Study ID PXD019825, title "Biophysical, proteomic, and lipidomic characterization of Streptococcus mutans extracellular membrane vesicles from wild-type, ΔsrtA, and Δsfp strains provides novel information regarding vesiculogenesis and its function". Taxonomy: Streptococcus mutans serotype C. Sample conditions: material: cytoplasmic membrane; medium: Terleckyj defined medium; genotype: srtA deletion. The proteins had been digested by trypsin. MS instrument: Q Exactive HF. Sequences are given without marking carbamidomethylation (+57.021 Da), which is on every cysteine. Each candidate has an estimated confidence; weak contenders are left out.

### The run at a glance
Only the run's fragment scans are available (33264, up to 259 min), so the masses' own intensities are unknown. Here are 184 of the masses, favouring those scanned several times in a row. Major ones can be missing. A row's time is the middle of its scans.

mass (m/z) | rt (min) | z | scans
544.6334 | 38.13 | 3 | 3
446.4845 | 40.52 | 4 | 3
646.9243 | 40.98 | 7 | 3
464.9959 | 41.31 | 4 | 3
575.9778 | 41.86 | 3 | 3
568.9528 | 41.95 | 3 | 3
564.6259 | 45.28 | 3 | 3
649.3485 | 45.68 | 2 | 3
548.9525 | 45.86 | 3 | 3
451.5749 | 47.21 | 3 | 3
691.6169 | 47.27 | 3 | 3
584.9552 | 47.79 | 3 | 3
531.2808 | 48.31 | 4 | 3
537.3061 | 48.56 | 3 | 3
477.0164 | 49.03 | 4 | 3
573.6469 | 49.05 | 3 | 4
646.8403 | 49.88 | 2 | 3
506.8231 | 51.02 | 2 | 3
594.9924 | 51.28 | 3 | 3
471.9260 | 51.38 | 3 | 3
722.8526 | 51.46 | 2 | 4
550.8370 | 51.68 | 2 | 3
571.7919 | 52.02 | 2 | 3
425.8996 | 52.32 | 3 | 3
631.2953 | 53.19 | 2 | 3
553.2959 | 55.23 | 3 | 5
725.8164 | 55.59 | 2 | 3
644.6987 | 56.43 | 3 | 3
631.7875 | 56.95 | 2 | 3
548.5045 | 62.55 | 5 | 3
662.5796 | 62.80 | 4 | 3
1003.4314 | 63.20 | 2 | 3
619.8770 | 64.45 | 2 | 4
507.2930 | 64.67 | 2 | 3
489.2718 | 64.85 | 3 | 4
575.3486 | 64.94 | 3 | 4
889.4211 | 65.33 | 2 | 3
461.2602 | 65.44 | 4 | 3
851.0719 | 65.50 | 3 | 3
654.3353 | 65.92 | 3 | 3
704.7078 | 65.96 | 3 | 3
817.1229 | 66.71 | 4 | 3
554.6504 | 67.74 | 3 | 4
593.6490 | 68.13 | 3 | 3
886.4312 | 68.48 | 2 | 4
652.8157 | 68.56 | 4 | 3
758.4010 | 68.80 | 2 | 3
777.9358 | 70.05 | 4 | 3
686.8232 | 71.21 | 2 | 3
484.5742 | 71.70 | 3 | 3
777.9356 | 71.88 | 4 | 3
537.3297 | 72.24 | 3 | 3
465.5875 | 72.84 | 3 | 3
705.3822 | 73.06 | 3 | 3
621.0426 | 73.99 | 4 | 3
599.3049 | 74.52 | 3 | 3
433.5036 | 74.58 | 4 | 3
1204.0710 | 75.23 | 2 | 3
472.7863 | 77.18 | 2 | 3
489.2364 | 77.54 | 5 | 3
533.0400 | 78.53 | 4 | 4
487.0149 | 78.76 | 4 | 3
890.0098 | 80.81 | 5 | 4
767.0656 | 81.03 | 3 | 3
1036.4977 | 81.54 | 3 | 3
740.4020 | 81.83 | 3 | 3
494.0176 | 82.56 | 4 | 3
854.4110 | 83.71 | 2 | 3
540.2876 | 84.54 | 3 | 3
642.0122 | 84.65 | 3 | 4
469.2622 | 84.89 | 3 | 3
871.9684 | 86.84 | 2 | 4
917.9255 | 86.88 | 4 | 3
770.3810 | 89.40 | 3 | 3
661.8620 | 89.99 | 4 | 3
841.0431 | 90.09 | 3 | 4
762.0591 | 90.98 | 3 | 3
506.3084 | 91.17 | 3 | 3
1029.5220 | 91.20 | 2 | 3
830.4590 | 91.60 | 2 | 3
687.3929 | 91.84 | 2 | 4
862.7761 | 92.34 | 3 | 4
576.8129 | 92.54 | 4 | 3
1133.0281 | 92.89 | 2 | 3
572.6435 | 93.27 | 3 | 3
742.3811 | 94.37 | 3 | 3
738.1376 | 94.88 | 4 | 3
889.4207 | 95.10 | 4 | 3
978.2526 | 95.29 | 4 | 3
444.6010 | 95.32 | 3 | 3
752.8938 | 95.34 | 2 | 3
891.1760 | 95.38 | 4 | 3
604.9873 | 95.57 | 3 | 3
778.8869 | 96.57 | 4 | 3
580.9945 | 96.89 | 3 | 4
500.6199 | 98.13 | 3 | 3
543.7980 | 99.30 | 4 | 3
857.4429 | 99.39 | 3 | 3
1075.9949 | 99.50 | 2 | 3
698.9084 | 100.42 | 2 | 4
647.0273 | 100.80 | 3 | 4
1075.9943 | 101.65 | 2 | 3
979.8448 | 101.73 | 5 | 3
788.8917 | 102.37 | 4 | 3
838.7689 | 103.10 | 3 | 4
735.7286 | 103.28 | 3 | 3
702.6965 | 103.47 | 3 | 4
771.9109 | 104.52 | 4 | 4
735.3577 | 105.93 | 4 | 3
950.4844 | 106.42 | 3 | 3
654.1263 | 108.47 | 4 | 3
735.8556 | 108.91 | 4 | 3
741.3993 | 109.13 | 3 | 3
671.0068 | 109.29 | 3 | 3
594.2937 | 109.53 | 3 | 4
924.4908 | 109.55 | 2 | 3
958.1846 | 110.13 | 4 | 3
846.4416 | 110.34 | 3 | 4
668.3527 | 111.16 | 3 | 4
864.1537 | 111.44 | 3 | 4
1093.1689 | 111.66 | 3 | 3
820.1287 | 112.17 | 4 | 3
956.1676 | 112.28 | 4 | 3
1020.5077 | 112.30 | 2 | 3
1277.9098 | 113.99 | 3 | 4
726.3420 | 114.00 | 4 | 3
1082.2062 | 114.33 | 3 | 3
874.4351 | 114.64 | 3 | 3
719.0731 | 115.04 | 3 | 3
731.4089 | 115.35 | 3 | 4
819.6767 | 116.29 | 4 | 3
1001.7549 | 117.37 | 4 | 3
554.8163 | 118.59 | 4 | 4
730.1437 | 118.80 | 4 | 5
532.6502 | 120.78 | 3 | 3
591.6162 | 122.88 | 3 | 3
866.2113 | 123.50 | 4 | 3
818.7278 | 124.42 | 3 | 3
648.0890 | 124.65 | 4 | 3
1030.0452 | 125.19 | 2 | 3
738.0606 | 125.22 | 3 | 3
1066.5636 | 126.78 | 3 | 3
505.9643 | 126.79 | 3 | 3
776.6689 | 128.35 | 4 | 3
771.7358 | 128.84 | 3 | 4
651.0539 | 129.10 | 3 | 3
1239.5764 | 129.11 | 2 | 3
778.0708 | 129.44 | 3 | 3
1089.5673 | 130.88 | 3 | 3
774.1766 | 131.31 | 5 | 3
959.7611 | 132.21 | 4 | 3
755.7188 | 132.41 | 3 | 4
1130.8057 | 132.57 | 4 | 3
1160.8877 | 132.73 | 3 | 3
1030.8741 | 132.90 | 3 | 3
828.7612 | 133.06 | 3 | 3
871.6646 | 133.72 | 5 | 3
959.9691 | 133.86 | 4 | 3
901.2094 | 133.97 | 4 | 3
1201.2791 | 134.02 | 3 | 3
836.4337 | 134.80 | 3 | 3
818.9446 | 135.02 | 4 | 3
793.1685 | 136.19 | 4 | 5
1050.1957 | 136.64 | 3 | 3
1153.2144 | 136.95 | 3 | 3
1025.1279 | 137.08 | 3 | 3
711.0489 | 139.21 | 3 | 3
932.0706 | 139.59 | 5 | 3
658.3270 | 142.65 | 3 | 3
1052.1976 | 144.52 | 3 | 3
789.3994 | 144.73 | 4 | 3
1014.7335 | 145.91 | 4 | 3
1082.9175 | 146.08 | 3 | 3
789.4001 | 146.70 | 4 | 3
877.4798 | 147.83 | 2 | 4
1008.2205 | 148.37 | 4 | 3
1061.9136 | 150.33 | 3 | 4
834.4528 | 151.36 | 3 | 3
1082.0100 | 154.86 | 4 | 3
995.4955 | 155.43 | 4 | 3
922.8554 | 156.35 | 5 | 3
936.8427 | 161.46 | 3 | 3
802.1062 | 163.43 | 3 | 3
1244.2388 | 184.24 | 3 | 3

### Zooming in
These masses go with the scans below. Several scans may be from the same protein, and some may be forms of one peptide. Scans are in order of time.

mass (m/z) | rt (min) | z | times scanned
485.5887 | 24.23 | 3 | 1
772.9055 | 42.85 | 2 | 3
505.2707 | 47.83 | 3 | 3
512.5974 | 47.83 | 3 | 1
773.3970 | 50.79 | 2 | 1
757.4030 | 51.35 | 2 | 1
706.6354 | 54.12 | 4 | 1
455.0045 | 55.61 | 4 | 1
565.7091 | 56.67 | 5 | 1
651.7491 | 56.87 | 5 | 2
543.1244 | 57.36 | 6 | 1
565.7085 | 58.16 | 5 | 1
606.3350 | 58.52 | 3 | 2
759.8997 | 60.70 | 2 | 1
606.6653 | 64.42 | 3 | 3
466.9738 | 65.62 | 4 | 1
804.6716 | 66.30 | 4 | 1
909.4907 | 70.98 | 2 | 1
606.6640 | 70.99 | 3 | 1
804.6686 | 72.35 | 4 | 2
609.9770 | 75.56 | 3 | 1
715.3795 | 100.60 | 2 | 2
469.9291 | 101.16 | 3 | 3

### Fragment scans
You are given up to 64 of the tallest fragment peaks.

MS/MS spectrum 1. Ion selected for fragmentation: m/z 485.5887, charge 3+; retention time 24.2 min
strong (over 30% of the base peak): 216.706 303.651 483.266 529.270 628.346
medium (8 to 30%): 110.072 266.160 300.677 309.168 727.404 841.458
Top hit: ASDRVVVNMGAAHK
Confidence in the match: probable, 90%
Source protein: Glucosyltransferase-I (gtfB, P08987) (or a close relative)
Ions assigned: b6 628.346 | y5 483.266 | b5 529.270 | b7 727.404 | Imm-H 110.072 | b8 841.458 | y2-H2O 266.160

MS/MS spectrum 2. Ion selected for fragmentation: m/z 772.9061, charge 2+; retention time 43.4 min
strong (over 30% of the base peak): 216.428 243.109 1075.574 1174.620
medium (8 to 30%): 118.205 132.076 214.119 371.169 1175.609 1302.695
Top hit: NQQVGNSEIITSVR
Confidence in the match: uncertain, 60%
Source protein: Glucosyltransferase-I (gtfB, P08987) (or a close relative), if the peptide is right
Ions assigned: y10 1075.574 | y11 1174.620 | b2 243.109 | y12 1302.695 | b3 371.169

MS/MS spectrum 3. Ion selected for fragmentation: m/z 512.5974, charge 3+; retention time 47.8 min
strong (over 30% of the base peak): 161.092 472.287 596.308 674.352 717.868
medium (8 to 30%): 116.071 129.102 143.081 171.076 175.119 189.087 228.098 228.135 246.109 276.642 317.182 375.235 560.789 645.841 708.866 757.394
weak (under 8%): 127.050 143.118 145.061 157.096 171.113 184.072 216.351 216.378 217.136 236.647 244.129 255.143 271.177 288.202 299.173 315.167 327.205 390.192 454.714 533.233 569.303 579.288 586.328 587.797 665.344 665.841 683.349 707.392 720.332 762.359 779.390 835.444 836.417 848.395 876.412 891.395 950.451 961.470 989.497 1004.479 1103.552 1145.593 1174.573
Top hit: TSGVAVIEGNNPSLR plus a sodium ion in place of a proton (+21.982 Da), site not determined
Confidence in the match: probable, 90%
Source protein: Glucosyltransferase-I (gtfB, P08987) (or a close relative)
Ions assigned: y13++ 674.352 | y11++ 596.308 | a2 161.092 | y14++ 717.868 | y4 472.287 | y1 175.119 | b3-H2O 228.098 | b2 189.087 | y10++ 560.789 | int GV-CO 129.102 | y12++ 645.841 | b2-H2O 171.076 | b3 246.109 | y7 757.394 | y14-H2O++ 708.866 | y3 375.235 | y4-NH3++ 228.135 | y5-NH3 569.303 | y8-NH3 891.395 | y13-NH3++ 665.841 | y4++ 236.647 | int GV 157.096 | int VA-CO 143.118 | y9-NH3 1004.479 | int SG 145.061 | y13-H2O++ 665.344 | y5 586.328 | y11-NH3++ 587.797 | int VA 171.113 | int SGV 244.129 | b10 950.451 | y2 288.202 | y6-NH3 683.349 | y8++ 454.714 | int SGVA 315.167 | b8 779.390 | b9 836.417 | y11-NH3 1174.573 | y2-NH3 271.177 | int SG-H2O 127.050 | int GVAV 327.205 | y10-NH3 1103.552

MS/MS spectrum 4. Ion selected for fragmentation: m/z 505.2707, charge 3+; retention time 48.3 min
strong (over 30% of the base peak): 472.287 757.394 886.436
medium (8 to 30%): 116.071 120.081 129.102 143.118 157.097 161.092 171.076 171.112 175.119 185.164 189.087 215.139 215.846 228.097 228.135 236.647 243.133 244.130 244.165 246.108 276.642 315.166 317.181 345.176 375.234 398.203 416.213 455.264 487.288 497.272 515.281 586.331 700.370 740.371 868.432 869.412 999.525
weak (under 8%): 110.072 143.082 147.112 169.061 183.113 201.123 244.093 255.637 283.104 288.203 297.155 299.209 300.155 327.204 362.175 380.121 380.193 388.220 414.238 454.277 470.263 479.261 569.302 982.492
Relative to scan 3, this peptide measures about 21.98 Da lighter. Recurring here: that scan's b2, b3, y1, y2, y3, y4, y4++ and y5.
Top hit: TSGVAVIEGNNPSLR
Confidence in the match: secure, 99%
Source protein: Glucosyltransferase-I (gtfB, P08987) (or a close relative)
Ions assigned: y4 472.287 | y8 886.436 | b5 416.213 | y8-NH3 869.412 | b5-H2O 398.203 | a2 161.092 | y1 175.119 | int GV-CO 129.102 | y5 586.331 | b6 515.281 | b3-H2O 228.097 | b6-H2O 497.272 | y3 375.234 | y4-NH3++ 228.135 | y4++ 236.647 | y6 700.370 | y9 999.525 | a4 317.181 | y7-NH3 740.371 | b2 189.087 | int VA 171.112 | int IE 243.133 | b3 246.108 | int SGVA 315.166 | int GV 157.097 | b4 345.176 | y4-NH3 455.264 | y8-H2O 868.432 | int SGV 244.130 | int IE-CO 215.139 | int VA-CO 143.118 | b2-H2O 171.076 | a6 487.288 | y2 288.203 | y5-NH3 569.302 | int SL-H2O 183.113 | int SL 201.123 | y9-NH3 982.492 | y4-H2O 454.277 | int IEG 300.155 | a5 388.220 | int GVAV 327.204

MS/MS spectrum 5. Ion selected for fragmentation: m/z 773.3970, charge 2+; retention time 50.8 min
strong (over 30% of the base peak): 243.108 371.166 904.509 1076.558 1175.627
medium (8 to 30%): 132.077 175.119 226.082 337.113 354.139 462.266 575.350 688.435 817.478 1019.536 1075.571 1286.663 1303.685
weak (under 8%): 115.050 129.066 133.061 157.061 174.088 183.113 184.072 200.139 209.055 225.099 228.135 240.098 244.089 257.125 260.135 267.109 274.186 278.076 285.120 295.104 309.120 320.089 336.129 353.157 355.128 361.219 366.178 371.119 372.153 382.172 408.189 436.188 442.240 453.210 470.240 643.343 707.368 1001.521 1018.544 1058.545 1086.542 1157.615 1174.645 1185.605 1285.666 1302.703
Top hit: NQQVGN[+0.9840]SEIITSVR
Confidence in the match: secure, 99%
Source protein: Glucosyltransferase-I (gtfB, P08987) (or a close relative)
Ions assigned: y10 1076.558 | y11 1175.627 | y8 904.509 | b3 371.166 | b2 243.108 | y9 1019.536 | b2-NH3 226.082 | y12 1303.685 | y4 462.266 | y5 575.350 | b3-NH3 354.139 | y6 688.435 | y12-NH3 1286.663 | y7 817.478 | y1 175.119 | y3 361.219 | y10-H2O 1058.545 | int QV-CO 200.139 | b4 470.240 | y12-H2O 1285.666 | y12-H2O++ 643.343 | int QV 228.135 | b4-NH3 453.210 | int QQ 257.125 | b2-H2O 225.099 | b3-H2O 353.157 | y2 274.186 | y11-H2O 1157.615 | y9-H2O 1001.521 | y13-H2O++ 707.368 | a4 442.240

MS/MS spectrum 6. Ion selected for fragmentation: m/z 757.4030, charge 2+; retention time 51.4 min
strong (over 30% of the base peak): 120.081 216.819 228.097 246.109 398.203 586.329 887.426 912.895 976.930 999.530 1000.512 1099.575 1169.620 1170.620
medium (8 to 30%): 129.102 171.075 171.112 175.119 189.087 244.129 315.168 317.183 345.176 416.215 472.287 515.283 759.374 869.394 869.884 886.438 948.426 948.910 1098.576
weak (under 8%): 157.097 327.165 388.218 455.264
The same neutral mass as scan 4, at another charge, but 3 min later. Recurring here: scan 4's b4, b5, b6, y1, y4, y5, y8 and y9.
Top hit: TSGVAVIEGNNPSLR
Confidence in the match: secure, 99%
Source protein: Glucosyltransferase-I (gtfB, P08987) (or a close relative)
Ions assigned: y9 999.530 | y5 586.329 | b3 246.109 | b3-H2O 228.097 | y11 1169.620 | b5-H2O 398.203 | y8 886.438 | b5 416.215 | a4 317.183 | y10 1098.576 | y4 472.287 | y1 175.119 | int GV-CO 129.102 | int SGVA 315.168 | b4 345.176 | int VA 171.112 | b6 515.283 | b2-H2O 171.075 | b2 189.087 | int SGV 244.129 | y4-NH3 455.264 | b4-H2O 327.165 | a5 388.218 | int GV 157.097

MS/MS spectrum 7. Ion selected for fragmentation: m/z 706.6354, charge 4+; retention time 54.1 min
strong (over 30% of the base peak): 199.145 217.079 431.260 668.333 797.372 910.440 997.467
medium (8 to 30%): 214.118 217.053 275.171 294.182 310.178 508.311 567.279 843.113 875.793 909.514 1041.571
Top hit: VVVNMGAAHKNQAYRPLLLTTDNGIK
Confidence in the match: uncertain, 60%
Source protein: Glucosyltransferase-I (gtfB, P08987) (or a close relative), if the peptide is right
Ions assigned: b2 199.145 | y4 431.260 | y24+++ 875.793 | y18++ 1041.571

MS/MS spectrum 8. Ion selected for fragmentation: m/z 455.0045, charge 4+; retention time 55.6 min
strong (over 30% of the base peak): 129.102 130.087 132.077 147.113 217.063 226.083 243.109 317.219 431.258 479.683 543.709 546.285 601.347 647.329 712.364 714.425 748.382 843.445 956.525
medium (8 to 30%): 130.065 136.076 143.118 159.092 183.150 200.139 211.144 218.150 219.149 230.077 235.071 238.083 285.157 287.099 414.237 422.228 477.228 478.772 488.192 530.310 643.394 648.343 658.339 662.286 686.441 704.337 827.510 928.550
Top hit: NQAYRPLLLTTDNGIK
Confidence in the match: secure, 99%
Source protein: Glucosyltransferase-I (gtfB, P08987) (or a close relative)
Ions assigned: y6 647.329 | y1-H2O 129.102 | y1 147.113 | y5 546.285 | y4 431.258 | y1-NH3 130.087 | b7 843.445 | b6-H2O 712.364 | b8 956.525 | b2 243.109 | b2-NH3 226.083 | y3 317.219 | y7 748.382 | Imm-Y 136.076 | int YRPL 530.310 | int DNG 287.099 | int DN 230.077 | y4-NH3 414.237 | int PL-CO 183.150 | int PL 211.144 | b8++ 478.772 | int NGI 285.157 | b7++ 422.228

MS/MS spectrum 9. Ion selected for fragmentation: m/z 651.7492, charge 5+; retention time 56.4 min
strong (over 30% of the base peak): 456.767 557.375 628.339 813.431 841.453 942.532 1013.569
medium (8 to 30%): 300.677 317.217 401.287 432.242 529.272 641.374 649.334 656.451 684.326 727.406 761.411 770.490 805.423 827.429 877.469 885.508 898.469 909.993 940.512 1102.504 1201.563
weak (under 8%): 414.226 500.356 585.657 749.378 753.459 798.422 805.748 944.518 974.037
Top hit: ASDRVVVNMGAAHKNQAYRPLLLTTDN[+0.9840]GIK via the M+1 peak
Confidence in the match: probable, 90%
Source protein: Glucosyltransferase-I (gtfB, P08987) (or a close relative)
Ions assigned: b6 628.339 | b8 841.453 | y21+++ 761.411 | y3 317.217 | y4 432.242 | b5 529.272 | b7 727.406

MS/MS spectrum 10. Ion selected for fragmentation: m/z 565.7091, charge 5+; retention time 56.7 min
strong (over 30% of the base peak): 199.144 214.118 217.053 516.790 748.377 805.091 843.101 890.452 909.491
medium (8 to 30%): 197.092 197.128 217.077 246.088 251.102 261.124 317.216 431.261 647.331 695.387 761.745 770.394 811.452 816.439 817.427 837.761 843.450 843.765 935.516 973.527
Relative to scan 8, this peptide measures about 1007.52 Da heavier. Shared peaks include scan 8's y3, y4, y6 and y7.
Top hit: VVVNMGAAHKN[+0.9840]QAYRPLLLTTDNGIK
Confidence in the match: uncertain, 55%
Other possibilities: VVVNMGAAHKNQ[+0.9840]AYRPLLLTTDNGIK [outside chance, 20%]; VVVN[+0.9840]MGAAHKNQAYRPLLLTTDNGIK [outside chance, 5%]
Too few site-determining ions to place the modification firmly.
Source protein: Glucosyltransferase-I (gtfB, P08987) (or a close relative), if the peptide is right
Ions assigned for the leading candidate: b2 199.144 | y16++ 909.491 | y23+++ 843.101 | int VN 214.118 | y7 748.377 | y22+++ 805.091 | y6 647.331 | y8-H2O 843.450 | y17++ 973.527 | y4 431.261 | y3 317.216 | int NM 246.088

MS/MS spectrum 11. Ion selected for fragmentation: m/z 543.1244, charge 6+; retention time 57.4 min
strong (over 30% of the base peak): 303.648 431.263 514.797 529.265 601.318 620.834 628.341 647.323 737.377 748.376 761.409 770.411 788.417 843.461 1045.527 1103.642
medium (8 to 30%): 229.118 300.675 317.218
Top hit: ASDRVVVNMGAAHKN[+0.9840]QAYRPLLLTTDNGIK
Confidence in the match: outside chance, 30%
Other possibilities: ASDRVVVN[+0.9840]MGAAHKNQAYRPLLLTTDNGIK [outside chance, 15%]; ASDRVVVNMGAAHKNQAYRPLLLTTDNGIK via the M+1 peak [outside chance, 10%]; ASDRVVVNMGAAHKNQ[+0.9840]AYRPLLLTTDNGIK [outside chance, 5%]
Deamidation and a 13C precursor both add about 1 Da.
Source protein: Glucosyltransferase-I (gtfB, P08987) (or a close relative), if the peptide is right
Ions assigned for the leading candidate: b6 628.341 | y6 647.323 | y7 748.376 | y21+++ 761.409 | b5 529.265 | y4 431.263 | y8-H2O 843.461 | y3 317.218

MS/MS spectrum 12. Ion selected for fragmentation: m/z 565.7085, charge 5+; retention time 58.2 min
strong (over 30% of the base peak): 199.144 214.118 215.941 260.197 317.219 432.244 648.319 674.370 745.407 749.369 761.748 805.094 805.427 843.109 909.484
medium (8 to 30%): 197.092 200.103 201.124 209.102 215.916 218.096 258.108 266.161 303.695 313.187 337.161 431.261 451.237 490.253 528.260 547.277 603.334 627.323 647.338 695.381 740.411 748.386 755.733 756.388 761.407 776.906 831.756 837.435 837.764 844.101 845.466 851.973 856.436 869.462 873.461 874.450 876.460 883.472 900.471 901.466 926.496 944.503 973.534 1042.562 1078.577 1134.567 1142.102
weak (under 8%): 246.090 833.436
Top hit: VVVNMGAAHKNQAYRPLLLTTDN[+0.9840]GIK
Confidence in the match: probable, 90%
Source protein: Glucosyltransferase-I (gtfB, P08987) (or a close relative)
Ions assigned: b2 199.144 | y4 432.244 | y21+++ 13C 761.748 | y22+++ 13C 805.427 | y3 317.219 | y23+++ 843.109 | y7 749.369 | y6 648.319 | y16++ 909.484 | y22+++ 805.094 | y2 260.197 | y17++ 973.534 | y21+++ 761.407 | int GAA 200.103 | y5 547.277 | int VVN 313.187 | int GAAH 337.161

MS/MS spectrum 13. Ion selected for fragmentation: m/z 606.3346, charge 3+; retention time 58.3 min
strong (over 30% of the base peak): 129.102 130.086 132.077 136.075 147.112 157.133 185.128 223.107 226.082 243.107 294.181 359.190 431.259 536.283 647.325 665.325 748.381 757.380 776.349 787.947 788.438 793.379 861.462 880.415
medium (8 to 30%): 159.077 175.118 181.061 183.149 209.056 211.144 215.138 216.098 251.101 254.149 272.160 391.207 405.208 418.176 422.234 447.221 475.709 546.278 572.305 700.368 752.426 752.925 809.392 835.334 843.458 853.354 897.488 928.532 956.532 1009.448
The same neutral mass as scan 8, in a different charge state, but 3 min later. The peaks in common include scan 8's b2, b8, y1, y4, y5, y6 and y7.
Top hit: NQAYRPLLLTTDNGIK
Confidence in the match: secure, 99%
Source protein: Glucosyltransferase-I (gtfB, P08987) (or a close relative)
Ions assigned: Imm-Y 136.075 | y1-H2O 129.102 | y7 748.381 | y1 147.112 | y14++ 787.947 | b2-NH3 226.082 | y6 647.325 | b2 243.107 | y8 861.462 | y1-NH3 130.086 | y4 431.259 | y13++ 13C 752.925 | y5 546.278 | b8 956.532 | a8 928.532 | y13++ 752.426 | int AYR 391.207
Likely also present: LASYLTSAESQENQFK (3+, m/z 605.96): b2 185.128 | b3 272.160 | y2 294.181 | y4 536.283 | y5 665.325 | y6 793.379 | y7 880.415 | y8 1009.448

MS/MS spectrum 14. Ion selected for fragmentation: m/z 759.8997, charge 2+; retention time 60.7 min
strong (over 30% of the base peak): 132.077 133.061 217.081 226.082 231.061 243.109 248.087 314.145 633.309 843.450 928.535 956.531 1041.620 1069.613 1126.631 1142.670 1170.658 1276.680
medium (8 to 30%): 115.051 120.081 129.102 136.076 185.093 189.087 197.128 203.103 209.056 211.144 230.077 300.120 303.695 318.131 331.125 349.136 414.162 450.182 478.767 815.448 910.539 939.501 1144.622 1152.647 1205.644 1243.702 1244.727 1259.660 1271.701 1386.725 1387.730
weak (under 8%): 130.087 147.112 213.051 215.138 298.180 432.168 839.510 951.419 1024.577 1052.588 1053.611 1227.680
Against scan 13, the neutral mass is about 298.20 Da lighter. Recurring here: that scan's b2 and b8. Shifted by that mass: scan 13's y4 to 133.061 (y1 here), y5 to 248.087 (y2 here), y6 to 349.136 (y3 here), y7 to 450.182 (y4 here).
Top hit: NQAYRPLLLTTDN
Confidence in the match: secure, 99%
Source protein: Glucosyltransferase-I (gtfB, P08987) (or a close relative)
Ions assigned: b9 1069.613 | b8 956.531 | a9 1041.620 | y1 133.061 | y2 248.087 | b2 243.109 | a8 928.535 | b7 843.450 | int TD 217.081 | y11 1276.680 | b10 1170.658 | a10 1142.670 | b3 314.145 | b2-NH3 226.082 | b5 633.309 | y2-NH3 231.061 | y3 349.136 | a7 815.448 | int TT-H2O 185.093 | int TT 203.103 | y10 1205.644 | int TTD-H2O 300.120 | y2-H2O 230.077 | Imm-Y 136.076 | b8++ 478.767 | int LT-H2O 197.128 | y4 450.182 | y11-NH3 1259.660 | b10-H2O 1152.647 | int TD-CO 189.087 | b8-NH3 939.501 | y12-NH3 1387.730 | int TTD 318.131 | b12 1386.725 | b11 1271.701 | y1-H2O 115.051 | int PL 211.144 | y3-H2O 331.125 | b9-NH3 1052.588 | y4-H2O 432.168 | y9-H2O 1024.577 | int LT 215.138

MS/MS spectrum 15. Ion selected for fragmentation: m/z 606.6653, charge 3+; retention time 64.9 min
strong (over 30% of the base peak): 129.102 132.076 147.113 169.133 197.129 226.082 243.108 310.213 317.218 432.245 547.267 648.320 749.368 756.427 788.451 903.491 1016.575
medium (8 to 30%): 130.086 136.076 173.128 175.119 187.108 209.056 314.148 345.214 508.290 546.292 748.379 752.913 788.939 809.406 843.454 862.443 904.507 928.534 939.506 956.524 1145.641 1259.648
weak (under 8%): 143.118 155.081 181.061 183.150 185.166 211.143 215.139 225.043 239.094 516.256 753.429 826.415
Relative to scan 8, the neutral mass is about 0.99 Da heavier. The peaks in common include that scan's b2, b7, b8, y1 and y3. Shifted by that mass: that scan's y4 to 432.245, y5 to 547.267, y6 to 648.320, y7 to 749.368.
Top hit: NQAYRPLLLTTDN[+0.9840]GIK
Confidence in the match: secure, 99%
Source protein: Glucosyltransferase-I (gtfB, P08987) (or a close relative)
Ions assigned: int LT-H2O 197.129 | y3 317.218 | y7 749.368 | y1 147.113 | y1-H2O 129.102 | y4 432.245 | b2 243.108 | y5 547.267 | y14++ 788.451 | b2-NH3 226.082 | y6 648.320 | y8 862.443 | y1-NH3 130.086 | b8 956.524 | Imm-Y 136.076 | y13++ 752.913 | b8-NH3 939.506 | b3 314.148 | b7 843.454 | a8 928.534 | b7-NH3 826.415 | int LT 215.139 | int PL-CO 183.150 | int PL 211.143

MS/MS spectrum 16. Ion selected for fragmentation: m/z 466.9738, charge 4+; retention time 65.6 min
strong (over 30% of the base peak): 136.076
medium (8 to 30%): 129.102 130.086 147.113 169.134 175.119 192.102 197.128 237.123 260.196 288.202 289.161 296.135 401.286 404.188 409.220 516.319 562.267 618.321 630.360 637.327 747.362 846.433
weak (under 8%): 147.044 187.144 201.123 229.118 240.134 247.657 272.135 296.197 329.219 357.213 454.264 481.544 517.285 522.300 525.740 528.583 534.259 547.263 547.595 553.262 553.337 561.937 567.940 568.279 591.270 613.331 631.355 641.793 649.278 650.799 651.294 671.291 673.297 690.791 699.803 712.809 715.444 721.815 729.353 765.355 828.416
Top hit: none found

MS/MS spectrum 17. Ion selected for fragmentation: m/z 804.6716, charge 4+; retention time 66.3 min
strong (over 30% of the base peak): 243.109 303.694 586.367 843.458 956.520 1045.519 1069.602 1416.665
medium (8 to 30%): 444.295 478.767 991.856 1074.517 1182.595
Top hit: NQAYRPLLLTTDNGIKAYHSDQEAAGLVR via the M+1 peak
Confidence in the match: favoured, 75%
Other possibilities: NQAYRPLLLTTDN[+0.9840]GIKAYHSDQEAAGLVR [outside chance, 15%]
Deamidation and a 13C precursor both add about 1 Da.
Source protein: Glucosyltransferase-I (gtfB, P08987) (or a close relative)
Ions assigned for the leading candidate: y6 586.367 | b2 243.109 | b7 843.458 | b8 956.520 | y10 1045.519 | y13 1416.665 | b9 1069.602 | y4 444.295 | b8++ 478.767 | y11 1182.595

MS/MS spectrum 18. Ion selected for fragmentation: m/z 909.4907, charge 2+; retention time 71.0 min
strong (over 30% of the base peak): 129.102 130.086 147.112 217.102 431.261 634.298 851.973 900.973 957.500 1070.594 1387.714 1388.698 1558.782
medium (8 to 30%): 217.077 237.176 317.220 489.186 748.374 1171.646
Compared with scan 8, this peptide measures about 0.98 Da heavier. The peaks in common include that scan's y1, y3, y4 and y7. Shifted by that mass: that scan's b8 to 957.500.
Top hit: N[+0.9840]QAYRPLLLTTDNGIK
Confidence in the match: probable, 95%
Source protein: Glucosyltransferase-I (gtfB, P08987) (or a close relative)
Ions assigned: y15++ 851.973 | b9 1070.594 | y4 431.261 | b12 1387.714 | y1 147.112 | y1-NH3 130.086 | y1-H2O 129.102 | b8 957.500 | b14 1558.782 | p-NH3++ 900.973 | b5 634.298 | y3 317.220 | y7 748.374 | b10 1171.646

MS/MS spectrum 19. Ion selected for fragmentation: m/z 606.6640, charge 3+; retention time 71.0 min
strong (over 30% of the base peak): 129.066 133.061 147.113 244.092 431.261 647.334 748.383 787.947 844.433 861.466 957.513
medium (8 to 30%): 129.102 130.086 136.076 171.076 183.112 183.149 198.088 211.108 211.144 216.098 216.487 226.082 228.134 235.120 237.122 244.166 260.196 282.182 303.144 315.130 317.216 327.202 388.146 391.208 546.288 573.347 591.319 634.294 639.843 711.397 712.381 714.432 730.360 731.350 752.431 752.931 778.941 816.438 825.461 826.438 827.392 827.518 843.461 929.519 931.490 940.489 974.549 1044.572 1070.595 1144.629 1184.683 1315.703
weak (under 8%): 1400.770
The same neutral mass as scan 18, in a different charge state and at about the same time. The peaks in common include scan 18's b5, b8, b9, y1, y3, y4 and y7.
Top hit: N[+0.9840]QAYRPLLLTTDNGIK
Confidence in the match: uncertain, 60%
Other possibilities: NQ[+0.9840]AYRPLLLTTDNGIK [uncertain, 40%]
Too few site-determining ions to place the modification firmly.
Source protein: Glucosyltransferase-I (gtfB, P08987) (or a close relative)
Ions assigned for the leading candidate: y7 748.383 | y14++ 787.947 | b2 244.092 | b8 957.513 | y6 647.334 | b7 844.433 | y8 861.466 | y4 431.261 | y1 147.113 | y1-NH3 130.086 | y13++ 13C 752.931 | y13++ 752.431 | a8 929.519 | y1-H2O 129.102 | y5 546.288 | int AYR 391.208 | Imm-Y 136.076 | y3 317.216 | y8-H2O 843.461 | b8-NH3 940.489 | b2-H2O 226.082 | a2 216.098 | y11 1184.683 | y14-H2O++ 778.941 | b5 634.294 | b9 1070.595 | a7 816.438 | y2 260.196 | int TDNG 388.146 | y9 974.549 | b6 731.350 | int PL 211.144 | b3 315.130 | int PL-CO 183.149

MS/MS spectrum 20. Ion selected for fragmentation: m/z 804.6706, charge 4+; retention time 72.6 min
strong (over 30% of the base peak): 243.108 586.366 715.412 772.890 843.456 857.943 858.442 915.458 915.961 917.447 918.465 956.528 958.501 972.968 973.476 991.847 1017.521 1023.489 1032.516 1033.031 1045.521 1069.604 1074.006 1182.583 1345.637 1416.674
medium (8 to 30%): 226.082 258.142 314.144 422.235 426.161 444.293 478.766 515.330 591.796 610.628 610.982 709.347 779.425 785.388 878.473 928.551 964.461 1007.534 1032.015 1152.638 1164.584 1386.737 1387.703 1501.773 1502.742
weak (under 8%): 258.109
Against scan 15, this peptide measures about 1397.68 Da heavier. The peaks in common include that scan's b2, b3, b7 and b8.
Top hit: NQAYRPLLLTTDN[+0.9840]GIKAYHSDQEAAGLVR
Confidence in the match: secure, 98%
Source protein: Glucosyltransferase-I (gtfB, P08987) (or a close relative)
Ions assigned: b8 956.528 | b7 843.456 | y10 1045.521 | b2 243.108 | y6 586.366 | y18++ 13C 973.476 | y11 1182.583 | y16++ 13C 858.442 | y17++ 13C 915.961 | y7 715.412 | y18++ 972.968 | y19++ 1023.489 | y12 1345.637 | b9 1069.604 | y20++ 1074.006 | y13 1416.674 | y17++ 915.458 | y9 958.501 | y16++ 857.943 | y14++ 772.890 | b18++ 1017.521 | y27+++ 991.847 | y5 515.330 | b2-NH3 226.082 | b8++ 478.766 | y4 444.293 | b12 1386.737 | b3 314.144 | y18-NH3++ 964.461 | y11-H2O 1164.584 | b13 1501.773 | b10-H2O 1152.638 | y11++ 591.796 | b7++ 422.235 | int QE 258.109

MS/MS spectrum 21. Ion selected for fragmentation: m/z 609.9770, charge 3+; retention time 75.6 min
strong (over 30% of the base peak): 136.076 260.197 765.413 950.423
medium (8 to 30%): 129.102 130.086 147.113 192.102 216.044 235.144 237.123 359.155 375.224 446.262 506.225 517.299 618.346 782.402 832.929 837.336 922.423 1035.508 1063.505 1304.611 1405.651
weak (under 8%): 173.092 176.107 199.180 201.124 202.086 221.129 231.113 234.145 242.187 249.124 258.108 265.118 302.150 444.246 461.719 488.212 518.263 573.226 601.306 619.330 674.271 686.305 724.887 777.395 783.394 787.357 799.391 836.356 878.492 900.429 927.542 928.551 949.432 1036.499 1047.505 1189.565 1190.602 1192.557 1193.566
Top hit: YTN[+0.9840]DRGELIFTAADIK
Confidence in the match: secure, 98%
Source protein: Glucosyltransferase-I (gtfB, P08987) (or a close relative)
Ions assigned: Imm-Y 136.076 | y2 260.197 | b8 950.423 | y7 765.413 | y6 618.346 | b7 837.336 | y1 147.113 | y1-H2O 129.102 | y14++ 782.402 | a2 237.123 | y5 517.299 | y15++ 832.929 | b9 1063.505 | int TAAD 359.155 | a8 922.423 | y1-NH3 130.086 | a9 1035.508 | y4 446.262 | y3 375.224 | int AAD 258.108 | y13++ 724.887 | b2 265.118 | int FT-H2O 231.113 | b10-H2O 13C 1193.566 | int TA 173.092 | int FT 249.124 | b10-H2O 1192.557 | int FT-CO 221.129 | y8 878.492 | int TN[+0.9840]DR 488.212 | y2-H2O 242.187

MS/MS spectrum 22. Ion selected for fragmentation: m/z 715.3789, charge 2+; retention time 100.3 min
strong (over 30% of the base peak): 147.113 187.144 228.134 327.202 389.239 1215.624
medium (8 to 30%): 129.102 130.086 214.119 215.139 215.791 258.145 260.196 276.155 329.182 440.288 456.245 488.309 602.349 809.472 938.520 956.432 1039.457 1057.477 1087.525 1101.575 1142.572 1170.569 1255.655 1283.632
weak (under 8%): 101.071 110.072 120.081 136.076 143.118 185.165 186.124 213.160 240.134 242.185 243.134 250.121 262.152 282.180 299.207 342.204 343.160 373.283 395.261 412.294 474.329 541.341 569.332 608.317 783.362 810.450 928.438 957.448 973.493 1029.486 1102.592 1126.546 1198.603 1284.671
Top hit: TINYEAIETLLK and a sodium ion in place of a proton (+21.982 Da), position not fixed by the fragments
Confidence in the match: probable, 90%
Source protein: Glucosyltransferase-I (gtfB, P08987) (or a close relative)
Ions assigned: a2 187.144 | int IN 228.134 | y10 1215.624 | y1 147.113 | y1-H2O 129.102 | a10 1142.572 | b2 215.139 | y1-NH3 130.086 | a11 1255.655 | y8 938.520 | b10 1170.569 | b9 1057.477 | y2 260.196 | y9 1101.575 | b8 956.432 | y7 809.472 | b3 329.182 | b11 1283.632 | b9-H2O 1039.457 | Imm-Y 136.076 | y10-NH3 1198.603 | y10++ 608.317 | a9 1029.486 | a8 928.438 | y2-H2O 242.185 | y4 474.329 | y3 373.283

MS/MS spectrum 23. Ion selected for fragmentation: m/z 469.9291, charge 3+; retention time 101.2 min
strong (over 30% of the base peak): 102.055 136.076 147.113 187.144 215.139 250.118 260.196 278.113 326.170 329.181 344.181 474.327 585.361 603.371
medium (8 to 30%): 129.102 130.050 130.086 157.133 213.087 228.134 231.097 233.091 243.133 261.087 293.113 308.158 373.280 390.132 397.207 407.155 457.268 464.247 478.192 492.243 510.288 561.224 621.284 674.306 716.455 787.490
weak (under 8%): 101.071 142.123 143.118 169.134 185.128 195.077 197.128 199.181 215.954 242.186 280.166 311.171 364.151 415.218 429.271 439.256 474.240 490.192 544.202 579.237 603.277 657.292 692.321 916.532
Compared with scan 22, the neutral mass is about 21.98 Da lighter. Shared peaks include scan 22's b2, b3, y1, y2, y3 and y4. Moved by the same mass: scan 22's y7 to 787.490, y8 to 916.532.
Top hit: TINYEAIETLLK
Confidence in the match: secure, 99%
Source protein: Glucosyltransferase-I (gtfB, P08987) (or a close relative)
Ions assigned: y3++ 187.144 | y5 603.371 | b3 329.181 | b2 215.139 | y2 260.196 | y4 474.327 | Imm-E 102.055 | y1 147.113 | int NY-CO 250.118 | int IET-H2O 326.170 | int NY 278.113 | int IET 344.181 | Imm-Y 136.076 | y5-H2O 585.361 | y6 716.455 | y7 787.490 | int NYE 407.155 | y1-H2O 129.102 | b4 492.243 | int ET-H2O 213.087 | y3 373.280 | y1-NH3 130.086 | int AI-CO 157.133 | b6-H2O 674.306 | int ET 231.097 | p-NH3+++ 464.247 | int IE 243.133 | int YE 293.113 | int IN 228.134 | int NYEA 478.192 | int IETL 457.268 | b5 621.284 | int AI 185.128 | y2-H2O 242.186 | int YEA 364.151 | b5-H2O 603.277 | y8 916.532 | b6 692.321 | int AIET 415.218 | b3-H2O 311.171 | b2-H2O 197.128

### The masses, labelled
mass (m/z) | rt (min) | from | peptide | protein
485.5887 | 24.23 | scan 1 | ASDRVVVNMGAAHK | gtfB (or a close relative)
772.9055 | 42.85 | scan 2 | NQQVGNSEIITSVR (uncertain) | gtfB (or a close relative), if the peptide is right
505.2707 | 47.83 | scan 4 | TSGVAVIEGNNPSLR | gtfB (or a close relative)
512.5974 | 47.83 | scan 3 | TSGVAVIEGNNPSLR and a sodium ion in place of a proton (+21.982 Da), position not fixed by the fragments | gtfB (or a close relative)
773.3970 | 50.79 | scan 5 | NQQVGN[+0.9840]SEIITSVR | gtfB (or a close relative)
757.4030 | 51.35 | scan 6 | TSGVAVIEGNNPSLR | gtfB (or a close relative)
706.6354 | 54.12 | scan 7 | VVVNMGAAHKNQAYRPLLLTTDNGIK (uncertain) | gtfB (or a close relative), if the peptide is right
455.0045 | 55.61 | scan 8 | NQAYRPLLLTTDNGIK | gtfB (or a close relative)
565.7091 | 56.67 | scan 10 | VVVNMGAAHKN[+0.9840]QAYRPLLLTTDNGIK (uncertain) | gtfB (or a close relative), if the peptide is right
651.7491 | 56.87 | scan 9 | ASDRVVVNMGAAHKNQAYRPLLLTTDN[+0.9840]GIK via the M+1 peak | gtfB (or a close relative)
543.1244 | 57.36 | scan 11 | ASDRVVVNMGAAHKN[+0.9840]QAYRPLLLTTDNGIK (only a guess) | gtfB (or a close relative), if the peptide is right
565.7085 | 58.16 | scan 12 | VVVNMGAAHKNQAYRPLLLTTDN[+0.9840]GIK | gtfB (or a close relative)
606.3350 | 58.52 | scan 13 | NQAYRPLLLTTDNGIK | gtfB (or a close relative)
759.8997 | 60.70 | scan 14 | NQAYRPLLLTTDN | gtfB (or a close relative)
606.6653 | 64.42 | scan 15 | NQAYRPLLLTTDN[+0.9840]GIK | gtfB (or a close relative)
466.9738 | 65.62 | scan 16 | unlabelled | -
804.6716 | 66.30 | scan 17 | NQAYRPLLLTTDNGIKAYHSDQEAAGLVR via the M+1 peak (uncertain) | gtfB (or a close relative)
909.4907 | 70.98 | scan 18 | N[+0.9840]QAYRPLLLTTDNGIK | gtfB (or a close relative)
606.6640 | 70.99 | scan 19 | N[+0.9840]QAYRPLLLTTDNGIK (site uncertain) | gtfB (or a close relative)
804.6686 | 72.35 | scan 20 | NQAYRPLLLTTDN[+0.9840]GIKAYHSDQEAAGLVR | gtfB (or a close relative)
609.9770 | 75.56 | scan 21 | YTN[+0.9840]DRGELIFTAADIK | gtfB (or a close relative)
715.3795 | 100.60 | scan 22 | TINYEAIETLLK and a sodium ion in place of a proton (+21.982 Da), position not fixed by the fragments | gtfB (or a close relative)
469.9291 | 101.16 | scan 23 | TINYEAIETLLK | gtfB (or a close relative)

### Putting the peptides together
- Scans 1, 3, 4, 5, 6, 8, 9, 12, 13, 14, 15, 17, 18, 19, 20, 21, 22 and 23: 10 peptides of Glucosyltransferase-I (gtfB, P08987). These scans cover residues 648-659, 673-686, 704-718 and 721-779 of its 1476 residues. Each could also come from a close relative. Scans 2, 7, 10 and 11 may belong here too.